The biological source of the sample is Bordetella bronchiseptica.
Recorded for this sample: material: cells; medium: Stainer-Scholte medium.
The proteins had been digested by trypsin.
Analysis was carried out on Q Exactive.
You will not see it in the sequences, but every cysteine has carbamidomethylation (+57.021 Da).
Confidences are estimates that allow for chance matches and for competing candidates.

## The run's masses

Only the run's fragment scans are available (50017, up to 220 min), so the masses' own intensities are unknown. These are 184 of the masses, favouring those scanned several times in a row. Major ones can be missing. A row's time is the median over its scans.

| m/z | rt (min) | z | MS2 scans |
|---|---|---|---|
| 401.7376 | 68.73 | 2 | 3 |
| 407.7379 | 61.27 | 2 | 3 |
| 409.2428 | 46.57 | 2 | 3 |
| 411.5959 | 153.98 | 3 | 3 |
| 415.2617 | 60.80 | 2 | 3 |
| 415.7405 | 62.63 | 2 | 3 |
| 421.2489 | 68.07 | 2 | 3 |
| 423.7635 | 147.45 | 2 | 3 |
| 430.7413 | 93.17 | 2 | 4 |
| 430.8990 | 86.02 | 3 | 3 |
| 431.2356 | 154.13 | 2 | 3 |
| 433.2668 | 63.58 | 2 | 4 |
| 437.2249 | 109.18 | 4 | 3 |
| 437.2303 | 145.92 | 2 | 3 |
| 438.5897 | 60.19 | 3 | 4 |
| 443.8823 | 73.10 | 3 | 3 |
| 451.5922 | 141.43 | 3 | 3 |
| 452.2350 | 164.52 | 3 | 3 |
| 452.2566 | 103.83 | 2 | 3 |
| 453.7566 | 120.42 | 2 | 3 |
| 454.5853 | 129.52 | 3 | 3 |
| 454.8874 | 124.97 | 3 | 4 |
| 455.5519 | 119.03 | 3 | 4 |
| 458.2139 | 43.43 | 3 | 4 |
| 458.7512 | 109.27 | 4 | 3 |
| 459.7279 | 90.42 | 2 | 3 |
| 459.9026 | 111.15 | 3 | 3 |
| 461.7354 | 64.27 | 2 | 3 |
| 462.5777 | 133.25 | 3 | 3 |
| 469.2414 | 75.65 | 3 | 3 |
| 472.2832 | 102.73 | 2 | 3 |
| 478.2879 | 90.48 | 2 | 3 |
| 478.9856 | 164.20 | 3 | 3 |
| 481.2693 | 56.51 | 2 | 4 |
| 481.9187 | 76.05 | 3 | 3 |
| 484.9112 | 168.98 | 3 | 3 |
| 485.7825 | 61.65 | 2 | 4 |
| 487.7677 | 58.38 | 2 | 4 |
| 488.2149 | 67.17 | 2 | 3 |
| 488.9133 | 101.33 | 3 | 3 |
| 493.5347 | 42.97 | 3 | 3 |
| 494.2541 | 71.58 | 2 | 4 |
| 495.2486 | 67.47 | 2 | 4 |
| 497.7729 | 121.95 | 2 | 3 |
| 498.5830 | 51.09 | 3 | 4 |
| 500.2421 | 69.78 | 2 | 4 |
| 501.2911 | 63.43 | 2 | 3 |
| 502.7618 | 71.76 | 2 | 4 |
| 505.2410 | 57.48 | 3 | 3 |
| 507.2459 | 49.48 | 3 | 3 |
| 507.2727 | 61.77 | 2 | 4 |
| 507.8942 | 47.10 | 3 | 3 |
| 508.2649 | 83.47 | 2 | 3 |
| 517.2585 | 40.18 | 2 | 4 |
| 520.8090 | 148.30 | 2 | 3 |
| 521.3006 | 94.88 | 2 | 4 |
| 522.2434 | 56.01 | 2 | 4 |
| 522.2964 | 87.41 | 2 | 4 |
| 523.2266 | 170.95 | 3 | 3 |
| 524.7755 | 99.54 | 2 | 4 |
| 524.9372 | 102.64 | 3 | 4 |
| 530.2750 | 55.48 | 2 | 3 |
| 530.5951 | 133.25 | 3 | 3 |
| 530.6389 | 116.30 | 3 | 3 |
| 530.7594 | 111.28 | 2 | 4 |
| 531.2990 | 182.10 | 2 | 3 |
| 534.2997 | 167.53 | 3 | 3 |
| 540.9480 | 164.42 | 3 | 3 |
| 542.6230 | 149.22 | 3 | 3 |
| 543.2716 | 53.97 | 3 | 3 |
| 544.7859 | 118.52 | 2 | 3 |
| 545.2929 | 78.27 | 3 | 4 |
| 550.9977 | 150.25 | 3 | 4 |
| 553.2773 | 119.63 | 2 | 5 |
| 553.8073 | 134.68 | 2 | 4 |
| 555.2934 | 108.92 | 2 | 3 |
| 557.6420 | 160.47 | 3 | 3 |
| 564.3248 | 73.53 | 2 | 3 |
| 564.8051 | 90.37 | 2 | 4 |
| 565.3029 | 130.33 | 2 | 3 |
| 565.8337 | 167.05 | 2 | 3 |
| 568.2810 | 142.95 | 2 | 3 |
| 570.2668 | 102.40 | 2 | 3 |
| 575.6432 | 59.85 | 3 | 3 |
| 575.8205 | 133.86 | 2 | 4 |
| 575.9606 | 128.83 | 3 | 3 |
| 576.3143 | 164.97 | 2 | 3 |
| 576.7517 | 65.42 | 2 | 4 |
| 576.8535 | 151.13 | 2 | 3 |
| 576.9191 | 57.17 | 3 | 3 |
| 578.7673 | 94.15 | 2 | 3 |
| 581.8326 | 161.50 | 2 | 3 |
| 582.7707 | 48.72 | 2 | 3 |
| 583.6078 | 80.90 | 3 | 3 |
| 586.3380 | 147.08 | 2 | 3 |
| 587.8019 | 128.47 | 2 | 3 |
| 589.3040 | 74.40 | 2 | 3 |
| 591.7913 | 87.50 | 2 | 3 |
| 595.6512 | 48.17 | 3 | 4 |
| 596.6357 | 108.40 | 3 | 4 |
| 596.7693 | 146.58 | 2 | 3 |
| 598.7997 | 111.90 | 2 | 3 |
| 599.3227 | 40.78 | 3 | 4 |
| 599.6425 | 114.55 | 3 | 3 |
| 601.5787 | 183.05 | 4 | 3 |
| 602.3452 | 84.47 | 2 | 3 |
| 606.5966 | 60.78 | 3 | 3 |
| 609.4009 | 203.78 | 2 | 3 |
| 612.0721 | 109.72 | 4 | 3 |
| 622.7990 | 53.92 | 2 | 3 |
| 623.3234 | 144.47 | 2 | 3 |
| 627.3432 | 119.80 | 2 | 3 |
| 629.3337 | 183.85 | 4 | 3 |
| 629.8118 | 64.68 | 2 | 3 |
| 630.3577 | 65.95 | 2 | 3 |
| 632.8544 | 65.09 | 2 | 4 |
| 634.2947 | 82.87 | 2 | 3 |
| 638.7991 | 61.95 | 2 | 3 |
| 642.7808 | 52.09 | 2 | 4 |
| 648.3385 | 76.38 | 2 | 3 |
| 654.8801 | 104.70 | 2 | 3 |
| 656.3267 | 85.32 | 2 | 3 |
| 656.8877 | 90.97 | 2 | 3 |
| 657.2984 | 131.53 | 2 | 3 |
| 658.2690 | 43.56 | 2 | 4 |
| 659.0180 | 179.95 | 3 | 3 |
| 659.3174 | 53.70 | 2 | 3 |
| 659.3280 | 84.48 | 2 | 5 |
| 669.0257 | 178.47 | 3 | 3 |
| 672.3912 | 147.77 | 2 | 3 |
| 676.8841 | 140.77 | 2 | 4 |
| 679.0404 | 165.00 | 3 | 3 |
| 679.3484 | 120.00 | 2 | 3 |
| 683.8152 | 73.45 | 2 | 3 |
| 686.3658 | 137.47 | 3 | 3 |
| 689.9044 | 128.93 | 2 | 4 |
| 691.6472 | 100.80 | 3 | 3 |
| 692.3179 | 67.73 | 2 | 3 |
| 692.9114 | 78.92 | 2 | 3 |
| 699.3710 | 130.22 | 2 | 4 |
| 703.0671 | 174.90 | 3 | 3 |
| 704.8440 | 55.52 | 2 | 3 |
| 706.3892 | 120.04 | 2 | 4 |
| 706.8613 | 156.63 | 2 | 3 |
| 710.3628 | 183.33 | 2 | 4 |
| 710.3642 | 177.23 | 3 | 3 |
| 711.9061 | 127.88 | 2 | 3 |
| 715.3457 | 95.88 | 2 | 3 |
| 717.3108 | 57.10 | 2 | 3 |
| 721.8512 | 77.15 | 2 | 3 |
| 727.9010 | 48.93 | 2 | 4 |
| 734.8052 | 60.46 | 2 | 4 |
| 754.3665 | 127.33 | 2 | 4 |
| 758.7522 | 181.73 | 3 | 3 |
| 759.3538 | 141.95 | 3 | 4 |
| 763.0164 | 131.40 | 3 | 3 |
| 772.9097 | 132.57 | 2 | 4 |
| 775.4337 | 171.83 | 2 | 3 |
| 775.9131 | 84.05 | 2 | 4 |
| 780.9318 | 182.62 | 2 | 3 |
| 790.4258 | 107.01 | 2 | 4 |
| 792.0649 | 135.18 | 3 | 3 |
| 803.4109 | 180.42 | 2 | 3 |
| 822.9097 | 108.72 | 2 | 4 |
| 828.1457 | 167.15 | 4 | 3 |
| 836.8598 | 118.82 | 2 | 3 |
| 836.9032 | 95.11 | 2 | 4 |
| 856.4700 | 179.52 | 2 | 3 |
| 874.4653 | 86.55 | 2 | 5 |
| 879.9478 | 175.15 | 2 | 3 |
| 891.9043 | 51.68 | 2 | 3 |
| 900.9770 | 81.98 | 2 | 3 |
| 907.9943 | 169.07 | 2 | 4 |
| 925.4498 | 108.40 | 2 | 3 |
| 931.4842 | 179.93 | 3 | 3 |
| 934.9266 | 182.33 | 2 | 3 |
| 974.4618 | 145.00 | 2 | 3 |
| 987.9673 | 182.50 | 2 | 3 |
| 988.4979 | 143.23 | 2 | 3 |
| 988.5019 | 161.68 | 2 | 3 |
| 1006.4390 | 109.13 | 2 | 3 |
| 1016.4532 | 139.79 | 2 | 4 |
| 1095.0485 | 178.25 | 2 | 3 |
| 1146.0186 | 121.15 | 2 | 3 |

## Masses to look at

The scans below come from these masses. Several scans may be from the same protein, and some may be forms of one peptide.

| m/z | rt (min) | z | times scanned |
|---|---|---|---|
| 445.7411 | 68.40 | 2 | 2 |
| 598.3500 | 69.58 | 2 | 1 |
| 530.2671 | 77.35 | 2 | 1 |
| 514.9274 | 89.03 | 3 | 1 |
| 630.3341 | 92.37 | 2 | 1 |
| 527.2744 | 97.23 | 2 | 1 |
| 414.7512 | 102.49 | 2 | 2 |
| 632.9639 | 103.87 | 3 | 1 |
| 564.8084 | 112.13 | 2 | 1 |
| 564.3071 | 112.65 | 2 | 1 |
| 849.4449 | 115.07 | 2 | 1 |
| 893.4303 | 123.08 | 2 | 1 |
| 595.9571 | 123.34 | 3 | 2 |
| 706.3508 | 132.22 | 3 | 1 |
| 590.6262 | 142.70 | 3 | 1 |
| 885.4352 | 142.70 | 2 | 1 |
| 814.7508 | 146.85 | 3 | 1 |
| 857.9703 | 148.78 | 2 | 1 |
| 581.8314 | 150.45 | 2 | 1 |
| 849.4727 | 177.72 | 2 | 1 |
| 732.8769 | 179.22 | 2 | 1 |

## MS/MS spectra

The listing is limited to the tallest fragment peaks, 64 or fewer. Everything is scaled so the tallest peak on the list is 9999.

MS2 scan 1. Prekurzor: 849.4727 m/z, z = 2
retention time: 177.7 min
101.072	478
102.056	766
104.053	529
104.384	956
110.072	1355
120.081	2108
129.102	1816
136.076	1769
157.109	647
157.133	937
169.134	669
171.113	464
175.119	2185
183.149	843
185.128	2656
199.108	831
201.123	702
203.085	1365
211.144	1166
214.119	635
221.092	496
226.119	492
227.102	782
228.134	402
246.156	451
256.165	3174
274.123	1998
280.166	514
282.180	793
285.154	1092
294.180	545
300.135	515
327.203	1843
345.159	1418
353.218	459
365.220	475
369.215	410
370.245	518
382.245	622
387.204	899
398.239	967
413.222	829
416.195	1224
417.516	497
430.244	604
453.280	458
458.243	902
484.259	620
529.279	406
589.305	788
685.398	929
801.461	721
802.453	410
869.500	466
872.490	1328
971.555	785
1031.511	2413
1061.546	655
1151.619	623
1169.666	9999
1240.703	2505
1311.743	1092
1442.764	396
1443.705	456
Best candidate: LAAMAAPTVALVTNAQR
Estimated confidence: 0.99
Source protein: Multifunctional fusion protein (murE, A0ABR4R9Y4)
Marked peaks:
101.072	imm. Q
104.053	imm. M
157.109	y1-H2O
157.133	a2
171.113	int. VA
175.119	y1
185.128	b2
199.108	int. PT
201.123	int. TV
203.085	int. AM
256.165	b3
274.123	int. AAM
345.159	int. AAMA
369.215	int. APTV
387.204	b4
430.244	a5
458.243	b5
529.279	b6
589.305	y5
801.461	y7
872.490	y8
971.555	y9
1169.666	y11
1240.703	y12
1311.743	y13
1442.764	y14

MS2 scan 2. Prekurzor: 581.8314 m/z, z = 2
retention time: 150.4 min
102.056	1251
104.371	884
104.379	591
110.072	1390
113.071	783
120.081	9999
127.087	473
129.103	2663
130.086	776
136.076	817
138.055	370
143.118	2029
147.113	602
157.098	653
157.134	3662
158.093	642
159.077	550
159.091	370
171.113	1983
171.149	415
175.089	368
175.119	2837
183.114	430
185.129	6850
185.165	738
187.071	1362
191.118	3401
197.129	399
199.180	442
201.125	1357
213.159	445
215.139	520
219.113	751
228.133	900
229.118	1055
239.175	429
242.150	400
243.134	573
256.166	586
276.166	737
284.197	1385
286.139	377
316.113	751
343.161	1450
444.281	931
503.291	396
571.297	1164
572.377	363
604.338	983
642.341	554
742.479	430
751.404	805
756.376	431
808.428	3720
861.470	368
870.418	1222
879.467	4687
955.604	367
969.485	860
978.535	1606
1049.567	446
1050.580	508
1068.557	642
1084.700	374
Best candidate: IAVAGFTNLTR
Estimated confidence: 0.99
Source protein: Multifunctional fusion protein (murE, A0ABR4R9Y4)
Marked peaks:
120.081	imm. F
143.118	int. AV-CO
157.134	a2
158.093	y1-NH3
171.113	int. AV
175.119	y1
185.129	b2
197.129	int. LT-H2O
215.139	int. LT
228.133	int. NL
242.150	int. AVA
276.166	y2
284.197	b3
503.291	y4
604.338	y5
751.404	y6
808.428	y7
861.470	y8-H2O
879.467	y8
978.535	y9
1049.567	y10

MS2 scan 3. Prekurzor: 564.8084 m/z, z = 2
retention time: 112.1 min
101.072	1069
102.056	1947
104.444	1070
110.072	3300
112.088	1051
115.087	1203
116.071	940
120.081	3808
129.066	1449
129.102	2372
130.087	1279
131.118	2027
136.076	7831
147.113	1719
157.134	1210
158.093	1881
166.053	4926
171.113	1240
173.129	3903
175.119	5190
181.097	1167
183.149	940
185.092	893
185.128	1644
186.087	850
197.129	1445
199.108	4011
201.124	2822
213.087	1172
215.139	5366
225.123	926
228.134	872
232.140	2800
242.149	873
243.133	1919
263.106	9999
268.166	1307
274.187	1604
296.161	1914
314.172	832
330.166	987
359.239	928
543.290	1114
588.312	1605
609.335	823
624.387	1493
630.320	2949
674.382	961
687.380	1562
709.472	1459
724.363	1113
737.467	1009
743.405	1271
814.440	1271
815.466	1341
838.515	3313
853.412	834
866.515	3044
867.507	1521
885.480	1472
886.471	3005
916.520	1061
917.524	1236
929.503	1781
Best candidate: ELAAISPVDGR at M+1
Estimated confidence: 0.99
Source protein: Multifunctional fusion protein (murE, A0ABR4R9Y4)
Marked peaks:
102.056	a1
112.088	imm. R-NH3
158.093	y1-NH3
175.119	y1
215.139	a2
225.123	b2-H2O
232.140	y2
243.133	b2
296.161	b3-H2O
314.172	b3
543.290	y5
630.320	y6
743.405	y7
814.440	y8
885.480	y9

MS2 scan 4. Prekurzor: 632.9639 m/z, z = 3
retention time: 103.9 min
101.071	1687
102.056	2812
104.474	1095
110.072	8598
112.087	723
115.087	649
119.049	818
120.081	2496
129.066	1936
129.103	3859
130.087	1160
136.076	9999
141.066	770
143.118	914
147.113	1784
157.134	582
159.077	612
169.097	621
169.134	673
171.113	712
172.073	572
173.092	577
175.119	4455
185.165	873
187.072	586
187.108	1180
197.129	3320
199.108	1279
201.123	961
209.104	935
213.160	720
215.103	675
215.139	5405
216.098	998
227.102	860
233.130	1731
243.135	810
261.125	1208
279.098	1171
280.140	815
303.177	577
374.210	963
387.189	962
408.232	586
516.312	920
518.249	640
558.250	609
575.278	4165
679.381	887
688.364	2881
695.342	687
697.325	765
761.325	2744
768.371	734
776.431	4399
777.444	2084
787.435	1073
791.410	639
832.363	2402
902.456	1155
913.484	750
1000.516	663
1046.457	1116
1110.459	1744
Best candidate: M[+15.9949]RDVNEAYDVLGNQEK
Estimated confidence: 0.99
Source protein: DnaJ C-terminal domain protein (L490_1161, A0ABR4R8S6)
Marked peaks:
101.071	imm. Q
102.056	imm. E
112.087	imm. R-NH3
129.103	y1-H2O
130.087	y1-NH3
136.076	imm. Y
147.113	y1
387.189	y3-NH3
518.249	b4
558.250	y5-NH3
575.278	y5
688.364	y6
697.325	b6-CH4SO
761.325	b6
787.435	y7
832.363	b7
902.456	y8
1046.457	b9-CH4SO
1110.459	b9

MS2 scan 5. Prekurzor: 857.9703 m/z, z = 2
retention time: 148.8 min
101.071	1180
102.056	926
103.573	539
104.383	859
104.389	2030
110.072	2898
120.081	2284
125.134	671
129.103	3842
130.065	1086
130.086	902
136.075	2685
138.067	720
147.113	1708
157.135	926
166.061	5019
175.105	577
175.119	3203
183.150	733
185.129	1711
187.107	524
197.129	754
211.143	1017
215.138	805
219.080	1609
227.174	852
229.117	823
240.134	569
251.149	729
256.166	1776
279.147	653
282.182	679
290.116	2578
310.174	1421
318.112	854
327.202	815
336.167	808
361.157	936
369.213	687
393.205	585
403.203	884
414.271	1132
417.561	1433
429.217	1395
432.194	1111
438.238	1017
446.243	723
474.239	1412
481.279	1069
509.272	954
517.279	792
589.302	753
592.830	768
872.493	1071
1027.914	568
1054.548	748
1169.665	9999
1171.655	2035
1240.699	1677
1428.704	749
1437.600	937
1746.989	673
Best candidate: LAAM[+15.9949]AAPTVALVTNAQR at M+1
Estimated confidence: 0.99
Source protein: Multifunctional fusion protein (murE, A0ABR4R9Y4)
Marked peaks:
101.071	imm. Q
157.135	a2
175.119	y1
185.129	b2
240.134	int. AAP
256.166	b3
290.116	int. AAM[+15.9949]
361.157	int. AAM[+15.9949]A
369.213	int. APTV
403.203	b4
446.243	a5
474.239	b5
481.279	b6-CH4SO
589.302	y5
872.493	y8
1169.665	y11
1240.699	y12

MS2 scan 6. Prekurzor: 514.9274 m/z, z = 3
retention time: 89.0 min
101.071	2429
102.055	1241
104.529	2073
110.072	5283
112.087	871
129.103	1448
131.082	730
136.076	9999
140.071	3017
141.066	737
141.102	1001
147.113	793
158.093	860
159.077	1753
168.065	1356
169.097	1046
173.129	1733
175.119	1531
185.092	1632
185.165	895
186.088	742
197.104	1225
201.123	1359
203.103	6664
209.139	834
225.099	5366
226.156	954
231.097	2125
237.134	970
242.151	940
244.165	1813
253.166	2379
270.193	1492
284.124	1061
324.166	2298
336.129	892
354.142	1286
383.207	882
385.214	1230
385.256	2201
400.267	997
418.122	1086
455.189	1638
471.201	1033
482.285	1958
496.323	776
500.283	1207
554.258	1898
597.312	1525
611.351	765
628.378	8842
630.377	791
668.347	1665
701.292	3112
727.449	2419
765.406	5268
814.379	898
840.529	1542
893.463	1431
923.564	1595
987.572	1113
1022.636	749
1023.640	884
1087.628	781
Best candidate: TGYSLQGAPADVHAR
Estimated confidence: 0.99
Source protein: Multifunctional fusion protein (murE, A0ABR4R9Y4)
Marked peaks:
101.071	imm. Q
110.072	imm. H
112.087	imm. R-NH3
131.082	a2
136.076	imm. Y
141.066	b2-H2O
158.093	y1-NH3
159.077	b2
175.119	y1
284.124	int. PAD
383.207	y7++
482.285	y4
597.312	y5
668.347	y6
765.406	y7
893.463	y9
Likely interfering peptide: TESHVM[+15.9949]LVDLRPK (3+), giving y1 147.113, b2 231.097, y2 244.165, y3 400.267, b4 455.189, b5 554.258, y5 628.378, b6 701.292, y6 727.449, b7 814.379, y7 840.529, y8 987.572

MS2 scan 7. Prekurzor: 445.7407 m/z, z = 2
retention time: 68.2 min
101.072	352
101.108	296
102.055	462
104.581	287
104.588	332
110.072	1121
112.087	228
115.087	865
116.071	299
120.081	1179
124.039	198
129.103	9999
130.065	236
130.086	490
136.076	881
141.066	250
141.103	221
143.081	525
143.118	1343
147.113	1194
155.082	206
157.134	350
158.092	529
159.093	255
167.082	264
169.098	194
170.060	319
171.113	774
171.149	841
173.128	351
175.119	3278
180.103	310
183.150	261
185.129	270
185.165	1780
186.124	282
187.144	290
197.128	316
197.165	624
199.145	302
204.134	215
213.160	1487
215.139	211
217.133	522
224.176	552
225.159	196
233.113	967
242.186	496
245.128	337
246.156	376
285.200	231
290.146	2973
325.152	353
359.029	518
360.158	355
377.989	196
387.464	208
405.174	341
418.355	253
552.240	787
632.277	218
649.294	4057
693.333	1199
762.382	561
Best candidate: KLPFDDR
Estimated confidence: 0.99
Source protein: Multifunctional fusion protein (murE, A0ABR4R9Y4)
Marked peaks:
101.108	a1
112.087	imm. R-NH3
120.081	imm. F
158.092	y1-NH3
175.119	y1
224.176	b2-H2O
225.159	b2-NH3
242.186	b2
290.146	y2
325.152	y5++
360.158	int. PFD
405.174	y3
552.240	y4
649.294	y5
762.382	y6

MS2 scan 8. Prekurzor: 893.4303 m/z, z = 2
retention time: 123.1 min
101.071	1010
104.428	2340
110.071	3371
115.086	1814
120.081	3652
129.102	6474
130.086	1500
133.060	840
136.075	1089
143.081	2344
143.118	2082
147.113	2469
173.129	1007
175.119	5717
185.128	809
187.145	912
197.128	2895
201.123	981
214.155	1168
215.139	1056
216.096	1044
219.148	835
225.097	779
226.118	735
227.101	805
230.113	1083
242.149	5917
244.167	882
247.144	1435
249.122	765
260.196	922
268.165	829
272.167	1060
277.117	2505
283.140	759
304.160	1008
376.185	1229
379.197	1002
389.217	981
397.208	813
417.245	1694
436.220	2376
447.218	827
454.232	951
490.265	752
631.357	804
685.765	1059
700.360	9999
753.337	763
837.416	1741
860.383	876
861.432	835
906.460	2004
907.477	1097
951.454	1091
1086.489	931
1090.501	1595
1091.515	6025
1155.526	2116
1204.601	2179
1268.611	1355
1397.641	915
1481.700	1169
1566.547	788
Best candidate: AAVFELGM[+15.9949]NHPGEIER
Estimated confidence: 0.99
Source protein: Multifunctional fusion protein (murE, A0ABR4R9Y4)
Marked peaks:
110.071	imm. H
115.086	a2
120.081	imm. F
143.081	b2
175.119	y1
214.155	a3
219.148	int. VF-CO
242.149	b3
247.144	int. VF
249.122	int. FE-CO
277.117	int. FE
304.160	y2
376.185	int. VFE
389.217	b4
397.208	int. PGEI
417.245	y3
700.360	y6
837.416	y7
861.432	parent-CH4SO++
951.454	y8
1086.489	b10
1091.515	y10-CH4SO
1155.526	y10
1204.601	y11-CH4SO
1268.611	y11
1397.641	y12

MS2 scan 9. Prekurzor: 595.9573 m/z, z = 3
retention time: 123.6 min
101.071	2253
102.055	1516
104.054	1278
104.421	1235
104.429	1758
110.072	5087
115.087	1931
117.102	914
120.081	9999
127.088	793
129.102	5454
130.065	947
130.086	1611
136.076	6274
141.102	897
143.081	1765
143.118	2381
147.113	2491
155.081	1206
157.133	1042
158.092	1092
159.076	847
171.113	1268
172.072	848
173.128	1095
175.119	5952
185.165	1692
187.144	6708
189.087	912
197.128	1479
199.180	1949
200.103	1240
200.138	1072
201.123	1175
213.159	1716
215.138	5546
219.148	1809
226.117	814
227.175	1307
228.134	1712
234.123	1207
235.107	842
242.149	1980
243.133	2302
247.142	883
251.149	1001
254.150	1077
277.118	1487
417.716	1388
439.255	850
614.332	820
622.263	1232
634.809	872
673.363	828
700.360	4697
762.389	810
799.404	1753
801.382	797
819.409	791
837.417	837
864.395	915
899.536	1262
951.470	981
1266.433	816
The same neutral mass as scan 8, in a different charge state. Recurring here: scan 8's b2, b3, y1, y6, y7 and y8.
Best candidate: AAVFELGM[+15.9949]NHPGEIER
Estimated confidence: 0.90
Source protein: Multifunctional fusion protein (murE, A0ABR4R9Y4)
Marked peaks:
102.055	imm. E
104.054	imm. M
110.072	imm. H
115.087	a2
120.081	imm. F
143.081	b2
158.092	y1-NH3
175.119	y1
242.149	b3
634.809	y11++
700.360	y6
819.409	y7-H2O
837.417	y7
951.470	y8

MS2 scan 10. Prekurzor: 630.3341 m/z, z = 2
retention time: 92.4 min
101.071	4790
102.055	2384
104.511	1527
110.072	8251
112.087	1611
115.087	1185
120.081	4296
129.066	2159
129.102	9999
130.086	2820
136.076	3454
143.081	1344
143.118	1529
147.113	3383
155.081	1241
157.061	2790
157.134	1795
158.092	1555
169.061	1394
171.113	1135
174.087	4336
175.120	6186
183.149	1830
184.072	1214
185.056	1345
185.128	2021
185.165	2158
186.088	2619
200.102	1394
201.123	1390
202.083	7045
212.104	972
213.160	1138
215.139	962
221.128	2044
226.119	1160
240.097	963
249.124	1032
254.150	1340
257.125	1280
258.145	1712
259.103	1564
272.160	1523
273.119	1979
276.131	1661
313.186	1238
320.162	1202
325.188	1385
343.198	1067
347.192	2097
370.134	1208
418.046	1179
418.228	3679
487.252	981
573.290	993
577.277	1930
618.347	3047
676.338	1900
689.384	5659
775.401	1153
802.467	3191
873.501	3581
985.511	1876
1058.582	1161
Best candidate: NSGQALASIAAEK
Estimated confidence: 0.99
Source protein: ABC transporter, solute-binding protein (L490_4758, A0ABR4RFB2)
Marked peaks:
101.071	imm. Q
102.055	imm. E
129.102	y1-H2O
130.086	y1-NH3
147.113	y1
174.087	a2
184.072	b2-H2O
185.056	b2-NH3
202.083	b2
254.150	int. LAS-H2O
257.125	int. GQA
258.145	y2-H2O
259.103	b3
272.160	int. LAS
273.119	int. SGQ
313.186	int. QAL
343.198	int. ALAS
347.192	y3
370.134	b4-NH3
418.228	y4
618.347	y6
689.384	y7
802.467	y8
873.501	y9
1058.582	y11

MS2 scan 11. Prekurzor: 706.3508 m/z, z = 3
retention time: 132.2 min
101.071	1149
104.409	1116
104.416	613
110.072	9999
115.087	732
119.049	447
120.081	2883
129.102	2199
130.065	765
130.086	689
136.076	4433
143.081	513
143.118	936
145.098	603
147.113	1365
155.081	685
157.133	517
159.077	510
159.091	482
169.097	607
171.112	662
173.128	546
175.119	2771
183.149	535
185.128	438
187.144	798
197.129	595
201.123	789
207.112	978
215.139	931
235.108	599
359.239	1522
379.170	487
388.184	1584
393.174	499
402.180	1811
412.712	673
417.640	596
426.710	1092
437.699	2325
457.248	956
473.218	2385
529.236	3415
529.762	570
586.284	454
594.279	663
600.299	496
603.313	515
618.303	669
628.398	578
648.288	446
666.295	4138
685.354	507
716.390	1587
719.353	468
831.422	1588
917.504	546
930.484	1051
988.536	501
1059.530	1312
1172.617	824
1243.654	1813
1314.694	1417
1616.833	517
Best candidate: ARGEDHHAAIEVDLEDALR
Estimated confidence: 0.99
Source protein: a variant or close relative of DnaJ C-terminal domain protein (L490_1161, A0ABR4R8S6)
Marked peaks:
110.072	imm. H
115.087	int. AA-CO
143.081	int. AA
157.133	int. AI-CO
175.119	y1
185.128	int. AI
359.239	y3
393.174	b7-H2O++
402.180	b7++
437.699	b8++
473.218	b9++
529.236	b5
529.762	b10++
586.284	y5-NH3
594.279	b11++
603.313	y5
648.288	b6-H2O
666.295	b6
716.390	y6
831.422	y7
930.484	y8
1059.530	y9
1172.617	y10
1243.654	y11
1314.694	y12

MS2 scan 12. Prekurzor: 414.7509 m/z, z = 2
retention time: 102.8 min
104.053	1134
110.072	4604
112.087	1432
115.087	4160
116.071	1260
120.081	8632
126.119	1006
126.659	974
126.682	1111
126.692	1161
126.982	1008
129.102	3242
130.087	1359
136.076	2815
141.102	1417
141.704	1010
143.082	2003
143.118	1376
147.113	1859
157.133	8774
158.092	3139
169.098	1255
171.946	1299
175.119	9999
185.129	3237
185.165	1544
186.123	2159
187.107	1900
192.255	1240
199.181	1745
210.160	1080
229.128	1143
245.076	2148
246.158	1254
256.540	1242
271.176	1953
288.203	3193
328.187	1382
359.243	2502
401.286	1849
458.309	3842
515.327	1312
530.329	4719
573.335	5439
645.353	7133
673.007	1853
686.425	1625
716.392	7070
Best candidate: AAIDVLAR
Estimated confidence: 0.95
Source protein: Multifunctional fusion protein (murE, A0ABR4R9Y4)
Marked peaks:
112.087	imm. R-NH3
115.087	a2
143.082	b2
158.092	y1-NH3
175.119	y1
229.128	y2-NH3
246.158	y2
328.187	int. IDV
359.243	y3
458.309	y4
573.335	y5
686.425	y6

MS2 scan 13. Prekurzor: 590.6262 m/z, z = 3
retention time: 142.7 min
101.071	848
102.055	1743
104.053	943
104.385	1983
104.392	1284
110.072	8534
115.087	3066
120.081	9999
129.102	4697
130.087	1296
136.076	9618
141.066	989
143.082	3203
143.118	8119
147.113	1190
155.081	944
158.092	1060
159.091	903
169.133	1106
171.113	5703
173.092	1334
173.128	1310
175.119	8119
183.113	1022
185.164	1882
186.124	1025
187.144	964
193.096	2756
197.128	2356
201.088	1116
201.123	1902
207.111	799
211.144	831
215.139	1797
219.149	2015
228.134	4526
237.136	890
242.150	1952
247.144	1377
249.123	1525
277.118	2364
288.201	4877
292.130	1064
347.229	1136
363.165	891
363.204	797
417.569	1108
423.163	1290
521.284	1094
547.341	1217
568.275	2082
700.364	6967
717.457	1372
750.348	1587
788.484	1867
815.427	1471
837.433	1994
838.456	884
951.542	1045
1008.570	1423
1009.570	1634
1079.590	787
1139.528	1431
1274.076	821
Against scan 8, the neutral mass is about 15.99 Da lighter. Shared peaks include that scan's b2, b3, y1 and y6. Moved by the same mass: that scan's y10 to 1139.528.
Best candidate: AAVFELGMNHPGEIER
Estimated confidence: 0.90
Source protein: Multifunctional fusion protein (murE, A0ABR4R9Y4)
Marked peaks:
102.055	imm. E
104.053	imm. M
110.072	imm. H
115.087	a2
120.081	imm. F
143.082	b2
158.092	y1-NH3
175.119	y1
242.150	b3
700.364	y6
1139.528	y10

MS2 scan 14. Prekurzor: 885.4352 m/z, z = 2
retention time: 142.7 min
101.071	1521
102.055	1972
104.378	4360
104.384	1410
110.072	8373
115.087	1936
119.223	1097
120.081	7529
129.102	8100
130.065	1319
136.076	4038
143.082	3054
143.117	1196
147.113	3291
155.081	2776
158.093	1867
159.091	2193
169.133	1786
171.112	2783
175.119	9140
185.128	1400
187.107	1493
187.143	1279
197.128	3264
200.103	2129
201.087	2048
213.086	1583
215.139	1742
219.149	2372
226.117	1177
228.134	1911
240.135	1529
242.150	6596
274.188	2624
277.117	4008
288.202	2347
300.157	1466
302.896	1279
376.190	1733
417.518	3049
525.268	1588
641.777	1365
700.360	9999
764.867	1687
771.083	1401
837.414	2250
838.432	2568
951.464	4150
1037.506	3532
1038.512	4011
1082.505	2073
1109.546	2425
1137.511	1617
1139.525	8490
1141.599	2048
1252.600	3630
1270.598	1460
The same neutral mass as scan 13, at another charge and at about the same time. Shared peaks include that scan's b2, b3, y1, y6 and y10.
Best candidate: AAVFELGMNHPGEIER
Estimated confidence: 0.99
Source protein: Multifunctional fusion protein (murE, A0ABR4R9Y4)
Marked peaks:
102.055	imm. E
110.072	imm. H
115.087	a2
120.081	imm. F
143.082	b2
143.117	int. AV-CO
155.081	int. PG
158.093	y1-NH3
171.112	int. AV
175.119	y1
242.150	b3
277.117	int. FE
300.157	int. ELG
700.360	y6
764.867	y13++
837.414	y7
951.464	y8
1082.505	y9
1139.525	y10
1252.600	y11

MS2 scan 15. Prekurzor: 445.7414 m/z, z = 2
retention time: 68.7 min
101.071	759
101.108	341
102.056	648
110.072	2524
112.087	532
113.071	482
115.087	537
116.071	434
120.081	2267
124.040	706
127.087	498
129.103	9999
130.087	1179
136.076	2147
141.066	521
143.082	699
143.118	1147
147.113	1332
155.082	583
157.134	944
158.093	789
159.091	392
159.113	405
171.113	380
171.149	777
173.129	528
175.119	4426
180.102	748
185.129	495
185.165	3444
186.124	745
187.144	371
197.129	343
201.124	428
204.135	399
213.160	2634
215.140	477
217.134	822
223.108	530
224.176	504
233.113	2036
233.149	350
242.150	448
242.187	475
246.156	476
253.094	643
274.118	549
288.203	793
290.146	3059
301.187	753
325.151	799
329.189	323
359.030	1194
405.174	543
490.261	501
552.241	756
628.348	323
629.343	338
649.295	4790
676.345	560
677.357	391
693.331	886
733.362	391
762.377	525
The same precursor as scan 7. Shared peaks include scan 7's b2, y1, y2, y3, y4, y5, y5++ and y6.
Best candidate: KLPFDDR
Estimated confidence: 0.99
Source protein: Multifunctional fusion protein (murE, A0ABR4R9Y4)
Marked peaks:
101.108	a1
112.087	imm. R-NH3
120.081	imm. F
158.093	y1-NH3
175.119	y1
224.176	b2-H2O
242.187	b2
290.146	y2
325.151	y5++
405.174	y3
552.241	y4
649.295	y5
762.377	y6

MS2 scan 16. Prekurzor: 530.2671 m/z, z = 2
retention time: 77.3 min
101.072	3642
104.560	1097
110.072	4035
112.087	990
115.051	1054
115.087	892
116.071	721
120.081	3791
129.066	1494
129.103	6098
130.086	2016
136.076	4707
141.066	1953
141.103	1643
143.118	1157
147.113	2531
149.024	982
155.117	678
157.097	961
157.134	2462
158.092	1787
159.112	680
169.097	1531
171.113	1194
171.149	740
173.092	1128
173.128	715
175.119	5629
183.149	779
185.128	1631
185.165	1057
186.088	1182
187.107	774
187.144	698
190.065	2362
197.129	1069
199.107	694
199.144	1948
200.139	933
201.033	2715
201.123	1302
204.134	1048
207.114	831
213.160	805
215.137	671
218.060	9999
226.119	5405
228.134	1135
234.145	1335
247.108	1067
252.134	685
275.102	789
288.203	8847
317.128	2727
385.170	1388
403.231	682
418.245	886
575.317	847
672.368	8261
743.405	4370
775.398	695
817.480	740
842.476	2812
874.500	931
Best candidate: GCVAPTADLR
Estimated confidence: 0.99
Source protein: Multifunctional fusion protein (murE, A0ABR4R9Y4)
Marked peaks:
112.087	imm. R-NH3
158.092	y1-NH3
175.119	y1
190.065	a2
218.060	b2
288.203	y2
317.128	b3
385.170	int. PTAD
403.231	y3
575.317	y5
672.368	y6
743.405	y7
842.476	y8

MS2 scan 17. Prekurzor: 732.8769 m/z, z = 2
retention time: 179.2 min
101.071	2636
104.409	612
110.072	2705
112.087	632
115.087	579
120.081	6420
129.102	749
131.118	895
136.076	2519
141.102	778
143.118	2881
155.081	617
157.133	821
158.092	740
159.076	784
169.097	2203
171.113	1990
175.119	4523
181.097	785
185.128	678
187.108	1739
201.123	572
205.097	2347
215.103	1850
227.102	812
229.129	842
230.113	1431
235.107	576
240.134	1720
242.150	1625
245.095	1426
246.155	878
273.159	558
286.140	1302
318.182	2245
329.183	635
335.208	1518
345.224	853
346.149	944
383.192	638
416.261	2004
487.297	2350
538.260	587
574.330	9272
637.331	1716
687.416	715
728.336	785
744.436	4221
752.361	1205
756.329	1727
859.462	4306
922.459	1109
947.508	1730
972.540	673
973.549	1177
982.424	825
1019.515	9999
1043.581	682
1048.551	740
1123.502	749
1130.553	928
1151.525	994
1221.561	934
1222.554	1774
Best candidate: FGLQPGLDVYAER
Estimated confidence: 0.99
Source protein: Multifunctional fusion protein (murE, A0ABR4R9Y4)
Marked peaks:
101.071	imm. Q
112.087	imm. R-NH3
120.081	imm. F
136.076	imm. Y
158.092	y1-NH3
175.119	y1
205.097	b2
286.140	int. GLD
318.182	b3
383.192	int. PGLD
538.260	y4
637.331	y5
752.361	y6
922.459	y8
1019.515	y9
1130.553	y10-NH3
Likely interfering peptide: VDFEQHPEPAALDGISAAVAR (3+), giving b2 215.103, y2 246.155, y3 345.224, y4 416.261, y5 487.297, y6 574.330, y7 687.416, y8 744.436, b6 756.329, y9 859.462, b8 982.424, y11 1043.581, b11 1221.561

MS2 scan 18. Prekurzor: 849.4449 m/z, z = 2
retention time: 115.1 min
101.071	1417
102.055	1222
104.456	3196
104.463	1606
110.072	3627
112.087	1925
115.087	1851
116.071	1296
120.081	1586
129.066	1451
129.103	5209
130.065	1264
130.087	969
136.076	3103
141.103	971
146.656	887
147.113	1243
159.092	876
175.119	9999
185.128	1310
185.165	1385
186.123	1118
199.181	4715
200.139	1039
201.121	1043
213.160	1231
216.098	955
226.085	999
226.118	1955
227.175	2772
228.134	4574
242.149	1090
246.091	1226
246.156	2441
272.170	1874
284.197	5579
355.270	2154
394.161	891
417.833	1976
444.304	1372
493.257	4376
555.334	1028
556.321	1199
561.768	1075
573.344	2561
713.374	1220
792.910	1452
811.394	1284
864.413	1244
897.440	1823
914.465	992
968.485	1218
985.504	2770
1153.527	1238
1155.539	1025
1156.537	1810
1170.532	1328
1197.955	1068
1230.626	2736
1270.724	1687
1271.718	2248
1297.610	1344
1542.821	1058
Best candidate: ILGVQSDAPEDEIRR
Estimated confidence: 0.99
Source protein: DnaJ C-terminal domain protein (L490_1161, A0ABR4R8S6)
Marked peaks:
101.071	imm. Q
102.055	imm. E
112.087	imm. R-NH3
175.119	y1
199.181	a2
227.175	b2
284.197	b3
444.304	y3
493.257	y8++
555.334	y4-H2O
556.321	y4-NH3
573.344	y4
713.374	b7
792.910	y14++
897.440	y7-NH3
914.465	y7
968.485	y8-NH3
985.504	y8
1170.532	y10-NH3
1297.610	y11-H2O

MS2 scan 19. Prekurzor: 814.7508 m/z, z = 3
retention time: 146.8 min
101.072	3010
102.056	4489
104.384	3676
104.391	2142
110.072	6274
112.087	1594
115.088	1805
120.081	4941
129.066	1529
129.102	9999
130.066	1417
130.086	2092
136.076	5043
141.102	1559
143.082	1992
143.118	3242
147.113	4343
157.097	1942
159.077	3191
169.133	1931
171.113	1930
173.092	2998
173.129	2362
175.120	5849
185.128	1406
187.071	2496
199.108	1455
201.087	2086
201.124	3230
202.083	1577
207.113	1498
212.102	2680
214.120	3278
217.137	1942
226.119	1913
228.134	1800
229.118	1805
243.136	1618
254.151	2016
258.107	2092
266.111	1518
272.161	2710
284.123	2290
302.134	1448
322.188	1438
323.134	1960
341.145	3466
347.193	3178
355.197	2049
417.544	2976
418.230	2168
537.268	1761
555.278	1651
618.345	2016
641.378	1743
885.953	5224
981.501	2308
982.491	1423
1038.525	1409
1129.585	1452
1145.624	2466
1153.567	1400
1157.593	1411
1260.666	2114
Against scan 10, this peptide measures about 1182.58 Da heavier. Recurring here: that scan's y1, y3, y4 and y6.
Best candidate: EATGITVPGDNKNSGQALASIAAEK
Estimated confidence: 0.90
Source protein: ABC transporter, solute-binding protein (L490_4758, A0ABR4RFB2)
Marked peaks:
101.072	imm. Q
102.056	a1
129.102	y1-H2O
130.066	y2-NH3++
130.086	y1-NH3
147.113	y1
173.092	a2
201.087	b2
254.151	int. VPG
272.161	int. TGI
284.123	b3-H2O
302.134	b3
341.145	b4-H2O
347.193	y3
355.197	int. TVPG
418.230	y4
555.278	b6-H2O
618.345	y6
885.953	y18++
1145.624	y12

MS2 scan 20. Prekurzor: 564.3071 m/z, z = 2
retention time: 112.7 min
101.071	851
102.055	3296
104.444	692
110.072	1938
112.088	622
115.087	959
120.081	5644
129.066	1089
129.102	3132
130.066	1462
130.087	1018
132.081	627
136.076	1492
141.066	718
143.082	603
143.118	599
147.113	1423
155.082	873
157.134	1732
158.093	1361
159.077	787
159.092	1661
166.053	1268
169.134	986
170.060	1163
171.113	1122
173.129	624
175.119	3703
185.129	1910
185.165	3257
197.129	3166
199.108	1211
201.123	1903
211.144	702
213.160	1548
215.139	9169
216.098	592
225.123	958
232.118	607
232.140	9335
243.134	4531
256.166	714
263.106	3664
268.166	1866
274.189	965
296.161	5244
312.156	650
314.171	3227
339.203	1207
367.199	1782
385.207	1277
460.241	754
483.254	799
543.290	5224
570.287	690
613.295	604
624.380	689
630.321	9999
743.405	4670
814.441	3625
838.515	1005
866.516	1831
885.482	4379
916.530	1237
Best candidate: ELAAISPVDGR
Estimated confidence: 0.99
Source protein: Multifunctional fusion protein (murE, A0ABR4R9Y4)
Marked peaks:
102.055	a1
112.088	imm. R-NH3
115.087	int. AA-CO
143.082	int. AA
157.134	int. LA-CO
158.093	y1-NH3
169.134	int. PV-CO
173.129	int. IS-CO
175.119	y1
185.129	int. LA
197.129	int. PV
201.123	int. IS
215.139	a2
225.123	b2-H2O
232.140	y2
243.134	b2
256.166	int. LAA
296.161	b3-H2O
312.156	int. PVD
314.171	b3
367.199	b4-H2O
385.207	b4
543.290	y5
613.295	y6-NH3
630.321	y6
743.405	y7
814.441	y8
885.482	y9

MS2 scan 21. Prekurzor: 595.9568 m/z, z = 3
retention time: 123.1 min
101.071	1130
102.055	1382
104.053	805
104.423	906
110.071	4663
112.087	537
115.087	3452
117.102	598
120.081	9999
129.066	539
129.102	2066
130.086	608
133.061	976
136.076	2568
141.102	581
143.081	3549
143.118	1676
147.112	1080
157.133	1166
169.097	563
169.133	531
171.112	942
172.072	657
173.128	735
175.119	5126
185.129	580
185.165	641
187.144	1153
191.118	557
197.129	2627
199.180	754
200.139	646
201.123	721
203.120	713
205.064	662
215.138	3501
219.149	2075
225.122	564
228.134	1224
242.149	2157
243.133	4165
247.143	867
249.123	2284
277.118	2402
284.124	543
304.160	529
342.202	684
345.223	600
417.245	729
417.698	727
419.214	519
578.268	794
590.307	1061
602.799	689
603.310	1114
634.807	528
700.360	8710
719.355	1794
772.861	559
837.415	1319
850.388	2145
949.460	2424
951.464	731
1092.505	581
The same precursor as scan 9. Recurring here: scan 9's b2, b3, y1, y6, y7, y8 and y11++.
Best candidate: AAVFELGM[+15.9949]NHPGEIER
Estimated confidence: 0.99
Source protein: Multifunctional fusion protein (murE, A0ABR4R9Y4)
Marked peaks:
102.055	imm. E
104.053	imm. M
110.071	imm. H
112.087	imm. R-NH3
115.087	a2
120.081	imm. F
143.081	b2
143.118	int. AV-CO
171.112	int. AV
175.119	y1
205.064	int. GM[+15.9949]
219.149	int. VF-CO
242.149	b3
247.143	int. VF
249.123	int. FE-CO
277.118	int. FE
284.124	int. PGE
304.160	y2
417.245	y3
419.214	y7++
578.268	y10++
603.310	y5
634.807	y11++
700.360	y6
772.861	y13++
837.415	y7
951.464	y8
Likely interfering peptide: IEVWM[+15.9949]DGGIR (2+), giving b2 243.133, b3 342.202, y3 345.223, y7 850.388, y8 949.460

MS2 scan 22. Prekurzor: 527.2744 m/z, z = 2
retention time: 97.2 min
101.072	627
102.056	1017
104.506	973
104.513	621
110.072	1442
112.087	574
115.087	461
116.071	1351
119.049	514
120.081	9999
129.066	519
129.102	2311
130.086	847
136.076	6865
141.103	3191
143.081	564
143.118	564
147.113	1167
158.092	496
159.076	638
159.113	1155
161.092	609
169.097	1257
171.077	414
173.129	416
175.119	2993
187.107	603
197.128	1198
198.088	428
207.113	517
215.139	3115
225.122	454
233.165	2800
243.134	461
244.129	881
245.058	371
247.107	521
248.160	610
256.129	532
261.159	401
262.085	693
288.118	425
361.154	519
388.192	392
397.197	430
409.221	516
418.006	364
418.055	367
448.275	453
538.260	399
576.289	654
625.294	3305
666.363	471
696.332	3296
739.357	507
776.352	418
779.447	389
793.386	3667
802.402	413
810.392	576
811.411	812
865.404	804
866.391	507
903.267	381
Best candidate: FLPASEYAR
Estimated confidence: 0.99
Source protein: ABC transporter, solute-binding protein (L490_4758, A0ABR4RFB2)
Marked peaks:
102.056	imm. E
112.087	imm. R-NH3
120.081	imm. F
136.076	imm. Y
141.103	int. PA-CO
158.092	y1-NH3
159.076	int. AS
169.097	int. PA
175.119	y1
233.165	a2
256.129	int. PAS
261.159	b2
288.118	int. ASE
388.192	y7-H2O++
397.197	y7++
409.221	y3
538.260	y4
625.294	y5
696.332	y6
776.352	y7-NH3
793.386	y7

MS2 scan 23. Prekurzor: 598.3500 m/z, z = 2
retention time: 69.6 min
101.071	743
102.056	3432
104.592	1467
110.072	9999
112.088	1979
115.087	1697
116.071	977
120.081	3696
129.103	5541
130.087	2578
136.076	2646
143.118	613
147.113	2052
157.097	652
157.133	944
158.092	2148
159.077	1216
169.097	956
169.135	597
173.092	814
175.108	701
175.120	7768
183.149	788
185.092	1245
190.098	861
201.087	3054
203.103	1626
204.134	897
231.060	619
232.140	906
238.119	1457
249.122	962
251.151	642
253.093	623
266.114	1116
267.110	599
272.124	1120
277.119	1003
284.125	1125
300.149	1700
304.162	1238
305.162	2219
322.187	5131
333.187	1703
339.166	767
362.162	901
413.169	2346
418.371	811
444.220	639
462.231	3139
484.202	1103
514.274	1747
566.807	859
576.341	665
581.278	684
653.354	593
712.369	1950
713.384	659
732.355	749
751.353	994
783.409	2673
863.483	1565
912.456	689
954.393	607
Best candidate: TTLPLRPGGAGR
Estimated confidence: 0.80
Other candidates: something unlisted, probability 0.20
Source protein: Flagellar protein FliL (fliL, A0A0H3LNN3), if the peptide is right
Marked peaks:
112.088	imm. R-NH3
158.092	y1-NH3
175.108	a2
175.120	y1
185.092	b2-H2O
203.103	b2
232.140	y2
249.122	y6-NH3++
514.274	y6
653.354	y7-NH3
863.483	y9-NH3

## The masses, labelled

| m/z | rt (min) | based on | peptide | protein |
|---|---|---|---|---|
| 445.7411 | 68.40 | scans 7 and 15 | KLPFDDR | murE |
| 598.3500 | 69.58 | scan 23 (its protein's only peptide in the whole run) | TTLPLRPGGAGR (uncertain) | fliL, if the peptide is right (rests on one peptide) |
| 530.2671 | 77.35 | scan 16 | GCVAPTADLR | murE |
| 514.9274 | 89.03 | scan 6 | TGYSLQGAPADVHAR | murE |
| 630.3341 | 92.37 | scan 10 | NSGQALASIAAEK | ABC transporter, solute-binding protein (A0ABR4RFB2) |
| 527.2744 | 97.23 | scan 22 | FLPASEYAR | ABC transporter, solute-binding protein (A0ABR4RFB2) |
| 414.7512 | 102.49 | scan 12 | AAIDVLAR | murE |
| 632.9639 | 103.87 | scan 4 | M[+15.9949]RDVNEAYDVLGNQEK | DnaJ C-terminal domain protein (A0ABR4R8S6) |
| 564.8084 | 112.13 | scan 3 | ELAAISPVDGR at M+1 | murE |
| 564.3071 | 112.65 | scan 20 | ELAAISPVDGR | murE |
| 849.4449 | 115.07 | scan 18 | ILGVQSDAPEDEIRR | DnaJ C-terminal domain protein (A0ABR4R8S6) |
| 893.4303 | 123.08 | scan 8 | AAVFELGM[+15.9949]NHPGEIER | murE |
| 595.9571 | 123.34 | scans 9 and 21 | AAVFELGM[+15.9949]NHPGEIER | murE |
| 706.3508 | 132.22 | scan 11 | ARGEDHHAAIEVDLEDALR | a variant or close relative of DnaJ C-terminal domain protein (A0ABR4R8S6) |
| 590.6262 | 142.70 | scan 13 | AAVFELGMNHPGEIER | murE |
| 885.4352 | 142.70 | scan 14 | AAVFELGMNHPGEIER | murE |
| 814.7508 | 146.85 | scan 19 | EATGITVPGDNKNSGQALASIAAEK | ABC transporter, solute-binding protein (A0ABR4RFB2) |
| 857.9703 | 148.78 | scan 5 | LAAM[+15.9949]AAPTVALVTNAQR at M+1 | murE |
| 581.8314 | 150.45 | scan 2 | IAVAGFTNLTR | murE |
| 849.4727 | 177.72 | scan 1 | LAAMAAPTVALVTNAQR | murE |
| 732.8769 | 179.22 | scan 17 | FGLQPGLDVYAER | murE |

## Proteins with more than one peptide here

- Scans 1, 2, 3, 5, 6, 7, 8, 9, 12, 13, 14, 15, 16, 17, 20 and 21: 9 peptides of Multifunctional fusion protein (murE, A0ABR4R9Y4). These scans cover residues 24-33, 202-212, 262-276, 331-341, 489-495, 641-673, 726-738 and 828-835 of its 945 residues.
- Scans 4, 11 and 18: 3 peptides of DnaJ C-terminal domain protein (L490_1161, A0ABR4R8S6) or of its close relatives.
- Scans 10, 19 and 22: 3 peptides of ABC transporter, solute-binding protein (L490_4758, A0ABR4RFB2). These scans cover residues 49-73 and 303-311 of its 336 residues.